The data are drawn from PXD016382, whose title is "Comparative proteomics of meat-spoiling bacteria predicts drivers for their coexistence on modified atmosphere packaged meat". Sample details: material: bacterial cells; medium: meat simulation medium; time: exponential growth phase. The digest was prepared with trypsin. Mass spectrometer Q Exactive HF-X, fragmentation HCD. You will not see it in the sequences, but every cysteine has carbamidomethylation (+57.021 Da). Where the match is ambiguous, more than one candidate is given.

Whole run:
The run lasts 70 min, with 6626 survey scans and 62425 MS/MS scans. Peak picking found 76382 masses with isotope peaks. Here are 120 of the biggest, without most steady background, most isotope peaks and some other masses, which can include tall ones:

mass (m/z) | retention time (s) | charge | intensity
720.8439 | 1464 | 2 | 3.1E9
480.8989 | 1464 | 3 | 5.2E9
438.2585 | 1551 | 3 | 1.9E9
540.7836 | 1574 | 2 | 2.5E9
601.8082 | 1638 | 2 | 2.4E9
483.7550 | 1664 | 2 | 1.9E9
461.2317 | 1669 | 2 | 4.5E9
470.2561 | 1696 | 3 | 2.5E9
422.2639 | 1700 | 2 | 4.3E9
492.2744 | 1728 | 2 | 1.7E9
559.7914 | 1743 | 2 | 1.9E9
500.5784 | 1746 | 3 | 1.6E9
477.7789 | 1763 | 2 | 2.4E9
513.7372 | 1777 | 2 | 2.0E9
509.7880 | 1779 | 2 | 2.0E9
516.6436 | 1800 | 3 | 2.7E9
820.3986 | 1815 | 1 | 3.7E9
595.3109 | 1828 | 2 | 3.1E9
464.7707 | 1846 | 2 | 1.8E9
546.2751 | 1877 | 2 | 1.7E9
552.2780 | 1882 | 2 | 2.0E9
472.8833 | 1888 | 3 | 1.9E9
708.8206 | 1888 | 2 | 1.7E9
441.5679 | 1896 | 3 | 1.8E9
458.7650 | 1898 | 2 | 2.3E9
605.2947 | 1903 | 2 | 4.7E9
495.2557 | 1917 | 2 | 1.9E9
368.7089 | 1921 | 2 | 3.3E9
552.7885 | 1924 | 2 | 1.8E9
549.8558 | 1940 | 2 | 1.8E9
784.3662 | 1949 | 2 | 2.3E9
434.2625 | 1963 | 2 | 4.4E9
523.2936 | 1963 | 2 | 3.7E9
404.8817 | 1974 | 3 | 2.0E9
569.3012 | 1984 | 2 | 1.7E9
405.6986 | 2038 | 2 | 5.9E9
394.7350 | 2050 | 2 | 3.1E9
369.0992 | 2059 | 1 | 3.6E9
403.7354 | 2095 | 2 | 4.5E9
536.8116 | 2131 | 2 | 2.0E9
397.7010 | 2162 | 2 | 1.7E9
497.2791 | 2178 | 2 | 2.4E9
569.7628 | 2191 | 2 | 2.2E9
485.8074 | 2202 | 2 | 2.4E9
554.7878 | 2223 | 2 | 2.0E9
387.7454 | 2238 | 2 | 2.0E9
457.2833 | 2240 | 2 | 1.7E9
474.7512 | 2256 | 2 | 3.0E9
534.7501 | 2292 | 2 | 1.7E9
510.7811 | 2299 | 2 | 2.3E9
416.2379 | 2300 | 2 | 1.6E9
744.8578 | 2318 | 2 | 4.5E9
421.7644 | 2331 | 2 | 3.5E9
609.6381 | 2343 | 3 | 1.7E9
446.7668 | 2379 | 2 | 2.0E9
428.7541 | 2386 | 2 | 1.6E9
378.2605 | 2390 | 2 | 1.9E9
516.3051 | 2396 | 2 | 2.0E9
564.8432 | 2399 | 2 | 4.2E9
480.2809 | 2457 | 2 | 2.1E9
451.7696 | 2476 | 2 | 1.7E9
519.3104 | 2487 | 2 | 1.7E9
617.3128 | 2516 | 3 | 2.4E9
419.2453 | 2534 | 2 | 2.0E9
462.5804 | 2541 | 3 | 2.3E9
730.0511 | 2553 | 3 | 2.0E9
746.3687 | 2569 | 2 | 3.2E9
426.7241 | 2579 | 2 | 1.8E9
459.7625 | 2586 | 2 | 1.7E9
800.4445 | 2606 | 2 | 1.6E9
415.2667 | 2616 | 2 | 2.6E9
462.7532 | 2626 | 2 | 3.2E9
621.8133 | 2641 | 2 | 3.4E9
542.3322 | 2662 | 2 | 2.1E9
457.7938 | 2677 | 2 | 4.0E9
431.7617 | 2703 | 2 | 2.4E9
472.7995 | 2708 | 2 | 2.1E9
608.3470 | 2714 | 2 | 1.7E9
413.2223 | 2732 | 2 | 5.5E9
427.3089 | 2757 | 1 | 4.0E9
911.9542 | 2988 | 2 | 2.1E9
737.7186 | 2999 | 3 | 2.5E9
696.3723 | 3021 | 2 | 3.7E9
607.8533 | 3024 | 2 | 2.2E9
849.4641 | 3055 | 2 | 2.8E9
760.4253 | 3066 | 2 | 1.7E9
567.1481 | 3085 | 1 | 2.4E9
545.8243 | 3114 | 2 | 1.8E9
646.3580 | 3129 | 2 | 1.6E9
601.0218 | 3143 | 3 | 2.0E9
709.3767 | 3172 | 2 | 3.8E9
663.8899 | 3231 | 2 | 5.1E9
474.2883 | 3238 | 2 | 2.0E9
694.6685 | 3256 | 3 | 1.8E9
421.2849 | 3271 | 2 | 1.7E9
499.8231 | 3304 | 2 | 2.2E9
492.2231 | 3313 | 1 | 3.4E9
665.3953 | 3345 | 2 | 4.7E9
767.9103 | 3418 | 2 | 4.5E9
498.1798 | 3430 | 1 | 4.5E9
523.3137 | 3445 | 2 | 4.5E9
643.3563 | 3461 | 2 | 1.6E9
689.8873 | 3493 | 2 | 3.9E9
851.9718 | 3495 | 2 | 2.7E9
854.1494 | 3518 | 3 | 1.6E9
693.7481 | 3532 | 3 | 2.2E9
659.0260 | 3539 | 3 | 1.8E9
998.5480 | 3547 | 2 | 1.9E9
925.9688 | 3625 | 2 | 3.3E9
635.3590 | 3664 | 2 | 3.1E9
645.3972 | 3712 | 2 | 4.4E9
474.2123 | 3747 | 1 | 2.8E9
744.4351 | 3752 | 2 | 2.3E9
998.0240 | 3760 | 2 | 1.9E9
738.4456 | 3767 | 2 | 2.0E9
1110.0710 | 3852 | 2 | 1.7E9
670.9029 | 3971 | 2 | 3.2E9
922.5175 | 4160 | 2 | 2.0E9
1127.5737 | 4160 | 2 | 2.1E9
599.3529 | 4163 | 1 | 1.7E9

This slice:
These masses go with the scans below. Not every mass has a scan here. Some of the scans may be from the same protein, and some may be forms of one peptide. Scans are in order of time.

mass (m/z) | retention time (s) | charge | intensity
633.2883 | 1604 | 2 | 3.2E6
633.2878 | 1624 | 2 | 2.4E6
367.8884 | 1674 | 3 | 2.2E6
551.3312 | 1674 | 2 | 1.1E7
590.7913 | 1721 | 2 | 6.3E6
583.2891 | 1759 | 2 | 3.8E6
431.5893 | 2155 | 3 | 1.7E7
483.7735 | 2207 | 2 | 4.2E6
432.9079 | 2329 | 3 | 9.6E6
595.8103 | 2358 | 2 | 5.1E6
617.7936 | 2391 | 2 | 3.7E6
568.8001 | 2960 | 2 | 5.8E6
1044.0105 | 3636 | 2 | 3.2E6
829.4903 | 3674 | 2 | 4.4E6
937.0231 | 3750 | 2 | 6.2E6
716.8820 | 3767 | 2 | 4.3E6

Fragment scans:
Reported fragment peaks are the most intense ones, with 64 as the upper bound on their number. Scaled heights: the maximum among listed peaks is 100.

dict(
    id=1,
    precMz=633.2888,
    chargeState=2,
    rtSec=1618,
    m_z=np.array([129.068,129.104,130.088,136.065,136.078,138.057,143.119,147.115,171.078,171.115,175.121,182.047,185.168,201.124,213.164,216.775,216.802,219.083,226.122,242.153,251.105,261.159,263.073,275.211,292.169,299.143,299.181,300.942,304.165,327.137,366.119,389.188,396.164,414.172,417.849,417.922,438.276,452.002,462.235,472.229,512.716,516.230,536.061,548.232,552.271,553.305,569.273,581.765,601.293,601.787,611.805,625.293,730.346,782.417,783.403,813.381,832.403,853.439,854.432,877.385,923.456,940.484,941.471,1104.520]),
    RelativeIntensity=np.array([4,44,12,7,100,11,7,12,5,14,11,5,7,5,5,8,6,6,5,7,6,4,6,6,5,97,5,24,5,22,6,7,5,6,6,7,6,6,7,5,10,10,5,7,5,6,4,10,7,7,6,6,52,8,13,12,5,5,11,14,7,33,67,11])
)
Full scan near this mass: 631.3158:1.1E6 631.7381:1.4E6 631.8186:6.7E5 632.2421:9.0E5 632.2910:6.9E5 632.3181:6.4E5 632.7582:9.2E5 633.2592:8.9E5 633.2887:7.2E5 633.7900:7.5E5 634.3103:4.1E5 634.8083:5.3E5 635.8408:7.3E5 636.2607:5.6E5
Ions assigned: 175.121 -> y1 | 304.165 -> y2 | 730.346 -> y6 | 877.385 -> y7 | 512.716 -> y8++ | 548.232 -> y9++ | 171.115 -> b2 | 242.153 -> b3 | 389.188 -> b4 | 813.381 -> y7-CH4SO | 516.230 -> y9-CH4SO++ | 472.229 -> b5-CH4SO | 143.119 -> a2
Plausible peptides: {"VAAM[+15.9949]M[+15.9949]PDDVER": 0.99}
Source protein: DNA-3-methyladenine glycosylase I (RAK27_14895, A0AAW9JWG4)

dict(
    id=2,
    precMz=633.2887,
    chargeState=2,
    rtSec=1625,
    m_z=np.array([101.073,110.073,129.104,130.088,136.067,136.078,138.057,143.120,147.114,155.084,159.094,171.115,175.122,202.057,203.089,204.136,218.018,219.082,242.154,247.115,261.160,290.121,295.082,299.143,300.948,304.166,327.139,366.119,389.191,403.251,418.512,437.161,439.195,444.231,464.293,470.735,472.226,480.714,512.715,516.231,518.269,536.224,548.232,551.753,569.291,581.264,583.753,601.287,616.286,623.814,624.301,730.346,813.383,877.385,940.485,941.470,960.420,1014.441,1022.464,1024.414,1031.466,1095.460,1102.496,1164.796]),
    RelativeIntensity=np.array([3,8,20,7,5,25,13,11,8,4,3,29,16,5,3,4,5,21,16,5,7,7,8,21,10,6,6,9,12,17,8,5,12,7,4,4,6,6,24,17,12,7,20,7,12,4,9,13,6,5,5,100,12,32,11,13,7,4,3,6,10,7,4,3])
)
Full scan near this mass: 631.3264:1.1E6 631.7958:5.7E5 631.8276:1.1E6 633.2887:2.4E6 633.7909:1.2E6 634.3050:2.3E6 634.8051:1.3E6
Same precursor as scan 1 and at about the same time. Recurring here: scan 1's b3, b4, y1, y2, y6, y7, y8++ and y9++.
Ions assigned: 175.122 -> y1 | 304.166 -> y2 | 518.269 -> y4 | 730.346 -> y6 | 877.385 -> y7 | 439.195 -> y7++ | 1024.414 -> y8 | 512.715 -> y8++ | 1095.460 -> y9 | 548.232 -> y9++ | 583.753 -> y10++ | 171.115 -> b2 | 242.154 -> b3 | 389.191 -> b4 | 536.224 -> b5 | 813.383 -> y7-CH4SO | 960.420 -> y8-CH4SO | 480.714 -> y8-CH4SO++ | 1031.466 -> y9-CH4SO | 516.231 -> y9-CH4SO++ | 1102.496 -> y10-CH4SO | 551.753 -> y10-CH4SO++ | 472.226 -> b5-CH4SO | 143.120 -> a2 | 601.287 -> prec-CH4SO++ | 219.082 -> AM[+15.9949] internal | 290.121 -> AAM[+15.9949] internal | 295.082 -> M[+15.9949]M[+15.9949] internal | 366.119 -> AM[+15.9949]M[+15.9949] internal | 437.161 -> AAM[+15.9949]M[+15.9949] internal
Plausible peptides: {"VAAM[+15.9949]M[+15.9949]PDDVER": 0.99}
Source protein: DNA-3-methyladenine glycosylase I (RAK27_14895, A0AAW9JWG4)

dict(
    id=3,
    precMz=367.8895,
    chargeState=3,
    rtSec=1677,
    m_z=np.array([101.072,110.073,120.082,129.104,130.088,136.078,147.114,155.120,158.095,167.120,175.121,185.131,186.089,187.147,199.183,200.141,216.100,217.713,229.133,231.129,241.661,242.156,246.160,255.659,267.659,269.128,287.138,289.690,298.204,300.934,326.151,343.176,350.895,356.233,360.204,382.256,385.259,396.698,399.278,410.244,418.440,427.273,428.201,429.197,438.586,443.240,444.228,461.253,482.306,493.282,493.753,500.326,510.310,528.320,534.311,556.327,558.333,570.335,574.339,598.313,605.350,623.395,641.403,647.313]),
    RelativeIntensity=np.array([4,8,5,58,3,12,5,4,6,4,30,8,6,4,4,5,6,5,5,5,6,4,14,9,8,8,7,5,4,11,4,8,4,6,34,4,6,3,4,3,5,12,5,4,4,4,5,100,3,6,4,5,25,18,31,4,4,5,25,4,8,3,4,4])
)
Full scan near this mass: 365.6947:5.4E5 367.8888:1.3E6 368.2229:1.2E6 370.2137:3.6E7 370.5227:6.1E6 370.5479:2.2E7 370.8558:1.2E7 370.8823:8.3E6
Ions assigned: 175.121 -> y1 | 246.160 -> y2 | 360.204 -> y3 | 461.253 -> y4 | 231.129 -> y4++ | 574.339 -> y5 | 356.233 -> b3 | 427.273 -> b4 | 528.320 -> b5 | 641.403 -> b6 | 158.095 -> y1-NH3 | 229.133 -> y2-NH3 | 343.176 -> y3-NH3 | 443.240 -> y4-H2O | 444.228 -> y4-NH3 | 556.327 -> y5-H2O | 410.244 -> b4-NH3 | 510.310 -> b5-H2O | 255.659 -> b5-H2O++ | 623.395 -> b6-H2O | 399.278 -> a4 | 500.326 -> a5 | 186.089 -> NA internal | 216.100 -> TN internal | 269.128 -> NAT-H2O internal | 287.138 -> NAT internal
Plausible peptides: {"KINATITNAR": 0.99}
Source protein: DNA-3-methyladenine glycosylase I (RAK27_14895, A0AAW9JWG4)

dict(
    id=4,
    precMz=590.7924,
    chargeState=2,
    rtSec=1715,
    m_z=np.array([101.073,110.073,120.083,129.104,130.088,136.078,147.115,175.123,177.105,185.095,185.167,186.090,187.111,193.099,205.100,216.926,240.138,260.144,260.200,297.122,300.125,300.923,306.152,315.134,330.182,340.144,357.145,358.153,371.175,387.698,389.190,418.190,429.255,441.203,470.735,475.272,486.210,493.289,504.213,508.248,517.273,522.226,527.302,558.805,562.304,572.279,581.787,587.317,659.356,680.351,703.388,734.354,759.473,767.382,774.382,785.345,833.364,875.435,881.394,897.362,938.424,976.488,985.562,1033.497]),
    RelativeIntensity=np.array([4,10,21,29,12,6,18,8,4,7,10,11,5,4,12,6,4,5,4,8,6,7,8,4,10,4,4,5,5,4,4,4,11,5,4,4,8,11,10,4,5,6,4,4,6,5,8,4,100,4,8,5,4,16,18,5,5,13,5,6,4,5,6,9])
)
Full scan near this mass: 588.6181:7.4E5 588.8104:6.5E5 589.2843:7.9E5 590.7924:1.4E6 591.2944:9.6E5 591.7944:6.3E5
Ions assigned: 175.123 -> y1 | 475.272 -> y4 | 562.304 -> y5 | 659.356 -> y6 | 330.182 -> y6++ | 774.382 -> y7 | 387.698 -> y7++ | 875.435 -> y8 | 976.488 -> y9 | 1033.497 -> y10 | 205.100 -> b2 | 306.152 -> b3 | 522.226 -> b5 | 508.248 -> y10-H2O++ | 389.190 -> b4-H2O | 504.213 -> b5-H2O | 177.105 -> a2 | 581.787 -> prec-H2O++ | 185.095 -> PS internal | 300.125 -> DPS internal | 101.073 -> imm. Q | 120.083 -> imm. F
Plausible peptides: {"FGTTDPSATQR": 0.99}
Source protein: Putative hemin transport system permease protein HrtB (RAK27_12805, A0AAW9K1C8)

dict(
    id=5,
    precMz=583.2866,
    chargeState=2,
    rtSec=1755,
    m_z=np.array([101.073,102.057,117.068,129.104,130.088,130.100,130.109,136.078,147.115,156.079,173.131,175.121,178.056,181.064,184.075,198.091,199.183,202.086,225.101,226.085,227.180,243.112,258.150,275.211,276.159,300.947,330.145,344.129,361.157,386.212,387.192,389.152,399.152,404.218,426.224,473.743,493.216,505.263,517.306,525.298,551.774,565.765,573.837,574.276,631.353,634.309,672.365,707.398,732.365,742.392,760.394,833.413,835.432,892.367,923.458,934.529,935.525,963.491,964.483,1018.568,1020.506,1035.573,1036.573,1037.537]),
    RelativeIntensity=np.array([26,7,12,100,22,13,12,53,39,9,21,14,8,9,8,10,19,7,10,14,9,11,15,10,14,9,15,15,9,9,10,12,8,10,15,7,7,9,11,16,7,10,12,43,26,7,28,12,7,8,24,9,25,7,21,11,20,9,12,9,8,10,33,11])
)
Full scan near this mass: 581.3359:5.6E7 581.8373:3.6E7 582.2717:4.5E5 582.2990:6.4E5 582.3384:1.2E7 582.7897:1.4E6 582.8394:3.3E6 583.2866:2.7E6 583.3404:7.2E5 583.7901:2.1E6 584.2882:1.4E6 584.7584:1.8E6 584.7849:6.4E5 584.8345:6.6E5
Ions assigned: 147.115 -> y1 | 276.159 -> y2 | 404.218 -> y3 | 517.306 -> y4 | 631.353 -> y5 | 760.394 -> y6 | 923.458 -> y7 | 243.112 -> b2 | 129.104 -> y1-H2O | 130.088 -> y1-NH3 | 258.150 -> y2-H2O | 386.212 -> y3-H2O | 387.192 -> y3-NH3 | 225.101 -> b2-H2O | 226.085 -> b2-NH3 | 389.152 -> b3-NH3 | 101.073 -> a1 | 574.276 -> prec-H2O++ | 102.057 -> imm. E | 136.078 -> imm. Y | 130.109 -> y1-H2O M+1
Plausible peptides: {"QNYENLQEK": 0.99}
Source protein: Uncharacterized protein (RAK27_03225, A0AAW9JZ93)

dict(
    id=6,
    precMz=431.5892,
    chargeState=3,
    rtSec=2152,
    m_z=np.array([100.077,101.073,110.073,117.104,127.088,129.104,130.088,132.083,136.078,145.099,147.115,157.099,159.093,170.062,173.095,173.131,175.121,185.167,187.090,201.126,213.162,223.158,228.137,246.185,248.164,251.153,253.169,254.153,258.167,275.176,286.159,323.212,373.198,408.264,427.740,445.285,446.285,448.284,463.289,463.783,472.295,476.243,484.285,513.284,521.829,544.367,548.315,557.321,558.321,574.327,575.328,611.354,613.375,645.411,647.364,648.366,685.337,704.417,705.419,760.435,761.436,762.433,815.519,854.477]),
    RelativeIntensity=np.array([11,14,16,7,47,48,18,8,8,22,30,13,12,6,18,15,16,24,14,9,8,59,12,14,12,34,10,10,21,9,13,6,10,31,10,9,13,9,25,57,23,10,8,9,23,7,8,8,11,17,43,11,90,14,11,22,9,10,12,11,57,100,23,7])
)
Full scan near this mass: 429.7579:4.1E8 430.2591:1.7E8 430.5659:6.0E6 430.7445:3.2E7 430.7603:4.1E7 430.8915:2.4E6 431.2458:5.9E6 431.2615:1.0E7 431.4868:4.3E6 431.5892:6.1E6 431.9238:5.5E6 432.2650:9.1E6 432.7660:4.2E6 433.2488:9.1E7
Ions assigned: no assignments
Plausible peptides: unassigned

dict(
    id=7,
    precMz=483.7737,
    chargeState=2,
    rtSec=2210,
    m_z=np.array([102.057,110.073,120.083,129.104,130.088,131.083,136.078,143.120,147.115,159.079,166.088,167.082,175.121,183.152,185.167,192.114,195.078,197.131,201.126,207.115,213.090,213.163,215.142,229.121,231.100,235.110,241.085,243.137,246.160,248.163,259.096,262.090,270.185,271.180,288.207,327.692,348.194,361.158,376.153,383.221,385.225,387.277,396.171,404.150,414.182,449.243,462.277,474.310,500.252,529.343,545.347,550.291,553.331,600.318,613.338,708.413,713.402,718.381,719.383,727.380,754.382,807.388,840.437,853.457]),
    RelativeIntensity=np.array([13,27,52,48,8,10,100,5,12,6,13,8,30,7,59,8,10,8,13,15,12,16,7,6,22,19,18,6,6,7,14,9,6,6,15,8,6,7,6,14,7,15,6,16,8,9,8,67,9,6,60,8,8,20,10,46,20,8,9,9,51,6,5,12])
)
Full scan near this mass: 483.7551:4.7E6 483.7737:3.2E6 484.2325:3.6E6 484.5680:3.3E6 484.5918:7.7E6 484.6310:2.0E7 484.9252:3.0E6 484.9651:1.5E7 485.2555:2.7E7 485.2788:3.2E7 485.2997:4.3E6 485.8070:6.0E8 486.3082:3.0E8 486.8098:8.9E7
Ions assigned: 147.115 -> y1 | 348.194 -> y3 | 449.243 -> y4 | 550.291 -> y5 | 754.382 -> y7 | 853.457 -> y8 | 213.163 -> b2 | 270.185 -> b3 | 129.104 -> y1-H2O | 130.088 -> y1-NH3 | 185.167 -> a2 | 120.083 -> imm. F
Plausible peptides: {"IVGFTTNSK": 0.99}
Source protein: Putative hemin transport system permease protein HrtB (RAK27_12805, A0AAW9K1C8)

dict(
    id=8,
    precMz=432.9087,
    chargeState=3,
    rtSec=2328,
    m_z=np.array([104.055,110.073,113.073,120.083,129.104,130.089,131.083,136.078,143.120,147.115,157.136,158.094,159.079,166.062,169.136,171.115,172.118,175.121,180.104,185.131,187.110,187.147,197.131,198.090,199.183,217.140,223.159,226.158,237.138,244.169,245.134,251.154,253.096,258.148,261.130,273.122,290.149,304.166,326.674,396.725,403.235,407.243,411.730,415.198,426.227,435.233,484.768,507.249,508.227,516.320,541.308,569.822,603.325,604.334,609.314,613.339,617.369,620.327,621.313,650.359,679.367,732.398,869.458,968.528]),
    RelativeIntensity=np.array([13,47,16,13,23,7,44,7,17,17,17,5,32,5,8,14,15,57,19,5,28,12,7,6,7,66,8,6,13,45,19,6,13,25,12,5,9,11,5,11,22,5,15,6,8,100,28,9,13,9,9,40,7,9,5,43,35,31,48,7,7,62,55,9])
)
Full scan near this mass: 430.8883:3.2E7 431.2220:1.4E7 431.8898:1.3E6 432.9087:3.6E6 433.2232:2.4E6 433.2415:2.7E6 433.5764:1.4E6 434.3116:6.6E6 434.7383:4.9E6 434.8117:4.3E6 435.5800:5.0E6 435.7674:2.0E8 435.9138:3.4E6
Ions assigned: 175.121 -> y1 | 290.149 -> y2 | 403.235 -> y3 | 516.320 -> y4 | 617.369 -> y5 | 732.398 -> y6 | 869.458 -> y7 | 435.233 -> y7++ | 968.528 -> y8 | 484.768 -> y8++ | 541.308 -> y9++ | 569.822 -> y10++ | 613.339 -> y11++ | 159.079 -> b2 | 158.094 -> y1-NH3 | 273.122 -> y2-NH3 | 426.227 -> y7-H2O++ | 604.334 -> y11-H2O++ | 198.090 -> b3-H2O | 131.083 -> a2 | 143.120 -> GL-CO internal | 171.115 -> GL internal | 237.138 -> VH internal | 253.096 -> HD internal | 258.148 -> SGL internal | 407.243 -> GLVH internal | 110.073 -> imm. H
Plausible peptides: {"ASGLVHDTIIDR": 0.99}
Source protein: DNA-3-methyladenine glycosylase I (RAK27_14895, A0AAW9JWG4)

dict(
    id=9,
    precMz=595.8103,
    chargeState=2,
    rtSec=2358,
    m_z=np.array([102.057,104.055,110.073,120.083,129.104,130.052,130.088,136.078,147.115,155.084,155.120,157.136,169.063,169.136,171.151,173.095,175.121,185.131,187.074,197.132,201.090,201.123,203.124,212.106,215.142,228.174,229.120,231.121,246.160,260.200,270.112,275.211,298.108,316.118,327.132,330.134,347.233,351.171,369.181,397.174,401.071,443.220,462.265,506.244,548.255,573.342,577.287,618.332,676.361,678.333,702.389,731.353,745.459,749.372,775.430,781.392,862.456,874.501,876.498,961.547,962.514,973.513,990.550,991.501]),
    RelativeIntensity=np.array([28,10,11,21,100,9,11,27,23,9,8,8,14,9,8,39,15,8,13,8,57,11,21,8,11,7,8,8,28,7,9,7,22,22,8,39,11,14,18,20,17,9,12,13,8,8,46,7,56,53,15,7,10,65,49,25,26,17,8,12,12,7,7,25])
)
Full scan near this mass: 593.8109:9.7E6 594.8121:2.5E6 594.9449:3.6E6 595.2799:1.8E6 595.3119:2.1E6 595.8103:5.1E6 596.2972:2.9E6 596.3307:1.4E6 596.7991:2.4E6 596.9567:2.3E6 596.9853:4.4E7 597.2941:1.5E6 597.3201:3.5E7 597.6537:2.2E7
Ions assigned: 147.115 -> y1 | 260.200 -> y2 | 347.233 -> y3 | 462.265 -> y4 | 577.287 -> y5 | 676.361 -> y6 | 775.430 -> y7 | 874.501 -> y8 | 187.074 -> b2 | 316.118 -> b3 | 129.104 -> y1-H2O | 130.088 -> y1-NH3 | 169.063 -> b2-H2O | 298.108 -> b3-H2O | 397.174 -> b4-H2O | 102.057 -> a1 | 330.134 -> VDD internal
Plausible peptides: {"EGEVVVDDSLK selected as M+1": 0.99}
Source protein: Putative hemin transport system permease protein HrtB (RAK27_12805, A0AAW9K1C8)

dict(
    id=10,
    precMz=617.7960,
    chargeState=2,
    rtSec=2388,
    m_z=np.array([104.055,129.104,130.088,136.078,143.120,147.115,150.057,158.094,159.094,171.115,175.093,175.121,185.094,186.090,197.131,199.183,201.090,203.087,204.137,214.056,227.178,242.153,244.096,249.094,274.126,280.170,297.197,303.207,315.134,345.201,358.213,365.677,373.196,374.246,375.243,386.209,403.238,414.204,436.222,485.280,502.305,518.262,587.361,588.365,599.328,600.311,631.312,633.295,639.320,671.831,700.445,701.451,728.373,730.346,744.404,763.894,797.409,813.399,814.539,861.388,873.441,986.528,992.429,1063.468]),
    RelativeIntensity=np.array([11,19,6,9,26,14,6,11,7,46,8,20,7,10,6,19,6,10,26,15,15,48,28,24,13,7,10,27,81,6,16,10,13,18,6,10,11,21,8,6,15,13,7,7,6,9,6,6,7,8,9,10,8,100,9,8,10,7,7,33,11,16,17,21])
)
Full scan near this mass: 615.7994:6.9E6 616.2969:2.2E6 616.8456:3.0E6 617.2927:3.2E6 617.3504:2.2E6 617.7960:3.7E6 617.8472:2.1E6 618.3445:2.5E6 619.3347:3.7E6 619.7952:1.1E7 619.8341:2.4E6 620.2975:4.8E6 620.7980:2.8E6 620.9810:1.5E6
Ions assigned: 175.121 -> y1 | 403.238 -> y3 | 518.262 -> y4 | 633.295 -> y5 | 730.346 -> y6 | 365.677 -> y6++ | 861.388 -> y7 | 992.429 -> y8 | 1063.468 -> y9 | 171.115 -> b2 | 242.153 -> b3 | 373.196 -> b4 | 158.094 -> y1-NH3 | 386.209 -> y3-NH3 | 143.120 -> a2 | 345.201 -> a4 | 274.126 -> AAM internal | 104.055 -> imm. M
Plausible peptides: {"VAAMMPDDVER selected as M+1": 0.99}
Source protein: DNA-3-methyladenine glycosylase I (RAK27_14895, A0AAW9JWG4)

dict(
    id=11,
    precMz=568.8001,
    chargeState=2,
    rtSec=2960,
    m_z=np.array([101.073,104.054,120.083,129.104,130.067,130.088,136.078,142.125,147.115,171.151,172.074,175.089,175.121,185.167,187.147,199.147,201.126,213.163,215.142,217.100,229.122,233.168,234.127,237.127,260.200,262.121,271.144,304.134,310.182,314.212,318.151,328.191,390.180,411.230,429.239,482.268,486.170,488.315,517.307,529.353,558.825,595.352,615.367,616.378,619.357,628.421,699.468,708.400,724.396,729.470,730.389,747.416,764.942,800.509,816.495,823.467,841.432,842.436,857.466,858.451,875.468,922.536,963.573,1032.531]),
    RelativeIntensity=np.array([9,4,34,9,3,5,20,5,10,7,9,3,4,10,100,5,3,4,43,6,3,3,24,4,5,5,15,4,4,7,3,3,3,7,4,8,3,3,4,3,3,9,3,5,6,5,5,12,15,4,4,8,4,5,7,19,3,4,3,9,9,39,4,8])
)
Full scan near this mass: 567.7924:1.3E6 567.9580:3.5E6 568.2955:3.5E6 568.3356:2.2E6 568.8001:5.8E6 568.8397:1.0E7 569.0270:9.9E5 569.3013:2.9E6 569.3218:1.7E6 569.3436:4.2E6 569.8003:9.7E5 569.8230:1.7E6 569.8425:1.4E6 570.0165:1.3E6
Ions assigned: 147.115 -> y1 | 260.200 -> y2 | 488.315 -> y4 | 619.357 -> y5 | 310.182 -> y5++ | 747.416 -> y6 | 875.468 -> y7 | 262.121 -> b2 | 390.180 -> b3 | 129.104 -> y1-H2O | 130.088 -> y1-NH3 | 730.389 -> y6-NH3 | 857.466 -> y7-H2O | 858.451 -> y7-NH3 | 429.239 -> y7-H2O++ | 234.127 -> a2 | 101.073 -> imm. Q | 104.054 -> imm. M | 120.083 -> imm. F
Plausible peptides: {"NFQQMDILK": 0.99}
Source protein: DNA-3-methyladenine glycosylase I (RAK27_14895, A0AAW9JWG4)
Probably mixed in: TIVVEIATYK, charge 2, m/z 568.84; its peaks: 215.142 -> b2 | 314.212 -> b3 | 411.230 -> y3 | 482.268 -> y4 | 595.352 -> y5 | 724.396 -> y6 | 823.467 -> y7 | 922.536 -> y8

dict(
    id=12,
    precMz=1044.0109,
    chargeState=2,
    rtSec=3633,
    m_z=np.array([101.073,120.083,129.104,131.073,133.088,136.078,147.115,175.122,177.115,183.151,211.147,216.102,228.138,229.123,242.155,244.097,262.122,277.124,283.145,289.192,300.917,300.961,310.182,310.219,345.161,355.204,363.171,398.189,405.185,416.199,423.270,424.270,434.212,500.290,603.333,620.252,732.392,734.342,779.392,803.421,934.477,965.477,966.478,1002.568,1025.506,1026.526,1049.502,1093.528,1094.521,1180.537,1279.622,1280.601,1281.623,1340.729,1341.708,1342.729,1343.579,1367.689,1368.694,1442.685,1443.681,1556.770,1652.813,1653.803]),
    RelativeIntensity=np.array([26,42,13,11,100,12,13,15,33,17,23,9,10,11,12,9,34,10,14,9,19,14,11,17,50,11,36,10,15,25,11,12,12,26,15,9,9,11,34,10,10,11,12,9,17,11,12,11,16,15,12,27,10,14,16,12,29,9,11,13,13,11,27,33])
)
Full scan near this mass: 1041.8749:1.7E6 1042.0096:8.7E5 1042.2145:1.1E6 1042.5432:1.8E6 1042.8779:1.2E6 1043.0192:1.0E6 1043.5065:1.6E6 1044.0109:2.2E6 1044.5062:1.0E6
Ions assigned: 147.115 -> y1 | 289.192 -> y3 | 603.333 -> y5 | 803.421 -> y7 | 1049.502 -> y9 | 1180.537 -> y10 | 1343.579 -> y11 | 1442.685 -> y12 | 1652.813 -> y14 | 262.122 -> b2 | 363.171 -> b3 | 434.212 -> b4 | 129.104 -> y1-H2O | 345.161 -> b3-H2O | 416.199 -> b4-H2O | 310.219 -> PIV internal | 101.073 -> imm. Q | 120.083 -> imm. F | 136.078 -> imm. Y | 1443.681 -> y12 M+1 | 1653.803 -> y14 M+1
Plausible peptides: {"FNTAPIVYMDMAEWQAAK selected as M+1": 0.90}
Source protein: Putative hemin transport system permease protein HrtB (RAK27_12805, A0AAW9K1C8)

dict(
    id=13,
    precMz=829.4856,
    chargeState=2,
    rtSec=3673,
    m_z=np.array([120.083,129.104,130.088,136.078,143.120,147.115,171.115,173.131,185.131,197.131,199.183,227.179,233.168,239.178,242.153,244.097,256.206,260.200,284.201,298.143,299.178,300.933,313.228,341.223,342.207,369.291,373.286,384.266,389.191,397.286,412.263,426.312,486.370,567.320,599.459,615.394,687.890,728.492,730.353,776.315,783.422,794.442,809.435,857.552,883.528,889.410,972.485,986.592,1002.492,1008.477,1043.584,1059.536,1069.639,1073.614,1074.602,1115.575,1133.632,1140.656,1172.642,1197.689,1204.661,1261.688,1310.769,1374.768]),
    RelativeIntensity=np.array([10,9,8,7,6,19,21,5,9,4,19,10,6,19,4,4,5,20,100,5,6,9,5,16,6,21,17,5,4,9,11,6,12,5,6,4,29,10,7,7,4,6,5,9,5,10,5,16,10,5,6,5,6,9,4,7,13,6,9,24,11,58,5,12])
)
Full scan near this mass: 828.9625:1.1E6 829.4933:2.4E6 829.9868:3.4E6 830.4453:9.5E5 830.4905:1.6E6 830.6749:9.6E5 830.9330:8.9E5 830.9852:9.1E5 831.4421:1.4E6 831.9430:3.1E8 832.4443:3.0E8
Ions assigned: 147.115 -> y1 | 260.200 -> y2 | 373.286 -> y3 | 486.370 -> y4 | 599.459 -> y5 | 857.552 -> y7 | 986.592 -> y8 | 1133.632 -> y9 | 567.320 -> y9++ | 1204.661 -> y10 | 1261.688 -> y11 | 1374.768 -> y12 | 687.890 -> y12++ | 171.115 -> b2 | 284.201 -> b3 | 397.286 -> b4 | 129.104 -> y1-H2O | 130.088 -> y1-NH3 | 1197.689 -> y11-CH4SO | 1310.769 -> y12-CH4SO | 783.422 -> b8-H2O | 143.120 -> a2 | 256.206 -> a3 | 369.291 -> a4 | 199.183 -> II-CO internal | 227.179 -> II internal | 242.153 -> IGA internal | 341.223 -> GIIG internal | 389.191 -> IGAM[+15.9949] internal
Plausible peptides: {"IGIIGAM[+15.9949]EEEILLLK": 0.99}
Source protein: 5'-methylthioadenosine/S-adenosylhomocysteine nucleosidase (mtnN, A0AAW9JX30)

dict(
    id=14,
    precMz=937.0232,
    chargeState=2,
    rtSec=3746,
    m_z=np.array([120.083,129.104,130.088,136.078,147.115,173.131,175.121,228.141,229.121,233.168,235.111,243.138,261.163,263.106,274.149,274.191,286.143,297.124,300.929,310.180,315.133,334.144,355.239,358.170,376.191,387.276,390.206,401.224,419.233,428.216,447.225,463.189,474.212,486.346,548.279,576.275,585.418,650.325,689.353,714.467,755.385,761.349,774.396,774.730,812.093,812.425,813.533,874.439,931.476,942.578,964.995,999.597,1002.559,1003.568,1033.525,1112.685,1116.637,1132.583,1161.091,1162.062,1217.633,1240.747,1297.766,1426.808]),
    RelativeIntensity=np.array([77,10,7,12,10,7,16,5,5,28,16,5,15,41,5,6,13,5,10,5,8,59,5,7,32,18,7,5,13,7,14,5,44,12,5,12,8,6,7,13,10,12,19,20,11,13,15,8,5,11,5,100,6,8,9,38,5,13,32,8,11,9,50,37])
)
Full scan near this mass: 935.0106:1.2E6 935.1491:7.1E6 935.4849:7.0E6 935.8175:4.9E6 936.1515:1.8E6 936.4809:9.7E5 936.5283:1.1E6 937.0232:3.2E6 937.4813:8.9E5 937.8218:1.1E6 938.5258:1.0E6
Ions assigned: 175.121 -> y1 | 274.191 -> y2 | 387.276 -> y3 | 486.346 -> y4 | 585.418 -> y5 | 714.467 -> y6 | 813.533 -> y7 | 942.578 -> y8 | 999.597 -> y9 | 1112.685 -> y10 | 1240.747 -> y11 | 1297.766 -> y12 | 1426.808 -> y13 | 334.144 -> b3 | 447.225 -> b4 | 576.275 -> b5 | 761.349 -> b7 | 874.439 -> b8 | 419.233 -> a4 | 548.279 -> a5 | 229.121 -> EV internal | 233.168 -> FI-CO internal | 235.111 -> DF-CO internal | 243.138 -> IE internal | 261.163 -> FI internal | 263.106 -> DF internal | 286.143 -> GEV internal | 297.124 -> EGQ-H2O internal | 315.133 -> EGQ internal | 376.191 -> DFI internal | 390.206 -> FIE internal | 428.216 -> IEGQ internal | 120.083 -> imm. F
Plausible peptides: {"ADFIEGQIGEVEVVLVR": 0.99}
Source protein: 5'-methylthioadenosine/S-adenosylhomocysteine nucleosidase (mtnN, A0AAW9JX30)

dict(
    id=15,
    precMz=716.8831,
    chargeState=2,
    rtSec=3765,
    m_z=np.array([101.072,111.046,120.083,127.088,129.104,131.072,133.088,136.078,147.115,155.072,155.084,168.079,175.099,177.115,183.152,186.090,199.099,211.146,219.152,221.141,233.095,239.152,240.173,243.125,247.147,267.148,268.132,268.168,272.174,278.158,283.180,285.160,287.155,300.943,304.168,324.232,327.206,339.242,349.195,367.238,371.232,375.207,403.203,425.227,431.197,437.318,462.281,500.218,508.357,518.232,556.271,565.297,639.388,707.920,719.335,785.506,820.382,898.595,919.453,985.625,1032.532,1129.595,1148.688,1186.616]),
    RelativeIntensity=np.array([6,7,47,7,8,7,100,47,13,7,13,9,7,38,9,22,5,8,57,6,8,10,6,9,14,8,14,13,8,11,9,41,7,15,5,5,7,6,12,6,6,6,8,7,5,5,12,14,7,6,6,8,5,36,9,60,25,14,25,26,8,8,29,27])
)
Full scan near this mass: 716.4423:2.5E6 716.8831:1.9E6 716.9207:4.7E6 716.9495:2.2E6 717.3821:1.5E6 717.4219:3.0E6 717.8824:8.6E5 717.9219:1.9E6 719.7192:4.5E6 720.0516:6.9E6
Ions assigned: 147.115 -> y1 | 278.158 -> y2 | 425.227 -> y3 | 556.271 -> y4 | 719.335 -> y5 | 820.382 -> y6 | 919.453 -> y7 | 1032.532 -> y8 | 1129.595 -> y9 | 565.297 -> y9++ | 1186.616 -> y10 | 247.147 -> b2 | 304.168 -> b3 | 129.104 -> y1-H2O | 219.152 -> a2 | 268.168 -> GPI internal | 367.238 -> VGPI internal | 120.083 -> imm. F | 136.078 -> imm. Y
Plausible peptides: {"FVGPIVTYMFMK": 0.99}
Source protein: DNA-3-methyladenine glycosylase I (RAK27_14895, A0AAW9JWG4)
Probably mixed in: QGVYSLPLILAMK, charge 2, m/z 716.92; its peaks: 186.090 -> b2 | 285.160 -> b3 | 349.195 -> y3 | 462.281 -> y4 | 785.506 -> y7 | 898.595 -> y8 | 985.625 -> y9 | 1148.688 -> y10

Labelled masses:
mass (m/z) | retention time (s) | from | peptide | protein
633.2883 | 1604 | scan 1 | VAAM[+15.9949]M[+15.9949]PDDVER | DNA-3-methyladenine glycosylase I (A0AAW9JWG4)
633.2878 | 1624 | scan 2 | VAAM[+15.9949]M[+15.9949]PDDVER | DNA-3-methyladenine glycosylase I (A0AAW9JWG4)
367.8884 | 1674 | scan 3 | KINATITNAR | DNA-3-methyladenine glycosylase I (A0AAW9JWG4)
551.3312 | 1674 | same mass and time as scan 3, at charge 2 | KINATITNAR | DNA-3-methyladenine glycosylase I (A0AAW9JWG4)
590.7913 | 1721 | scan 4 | FGTTDPSATQR | Putative hemin transport system permease protein HrtB (A0AAW9K1C8)
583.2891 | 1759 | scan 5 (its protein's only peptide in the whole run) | QNYENLQEK | Uncharacterized protein (A0AAW9JZ93) (rests on one peptide)
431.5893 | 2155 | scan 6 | unknown | -
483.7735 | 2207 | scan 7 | IVGFTTNSK | Putative hemin transport system permease protein HrtB (A0AAW9K1C8)
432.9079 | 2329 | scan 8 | ASGLVHDTIIDR | DNA-3-methyladenine glycosylase I (A0AAW9JWG4)
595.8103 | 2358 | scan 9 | EGEVVVDDSLK selected as M+1 | Putative hemin transport system permease protein HrtB (A0AAW9K1C8)
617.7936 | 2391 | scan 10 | VAAMMPDDVER selected as M+1 | DNA-3-methyladenine glycosylase I (A0AAW9JWG4)
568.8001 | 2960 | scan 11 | NFQQMDILK | DNA-3-methyladenine glycosylase I (A0AAW9JWG4)
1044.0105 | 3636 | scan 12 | FNTAPIVYMDMAEWQAAK selected as M+1 | Putative hemin transport system permease protein HrtB (A0AAW9K1C8)
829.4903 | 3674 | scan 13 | IGIIGAM[+15.9949]EEEILLLK | mtnN
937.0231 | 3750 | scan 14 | ADFIEGQIGEVEVVLVR | mtnN
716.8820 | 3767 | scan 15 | FVGPIVTYMFMK | DNA-3-methyladenine glycosylase I (A0AAW9JWG4)

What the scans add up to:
- Scans 1, 2, 3, 8, 10, 11 and 15: 5 peptides of DNA-3-methyladenine glycosylase I (RAK27_14895, A0AAW9JWG4). These scans cover residues 56-75, 88-97 and 153-176 of its 176 residues.
- Scans 4, 7, 9 and 12: 4 peptides of Putative hemin transport system permease protein HrtB (RAK27_12805, A0AAW9K1C8). These scans cover residues 128-138 and 159-196 of its 358 residues.
- Scans 13 and 14: 2 peptides of 5'-methylthioadenosine/S-adenosylhomocysteine nucleosidase (mtnN, A0AAW9JX30). These scans cover residues 3-17 and 31-47 of its 230 residues.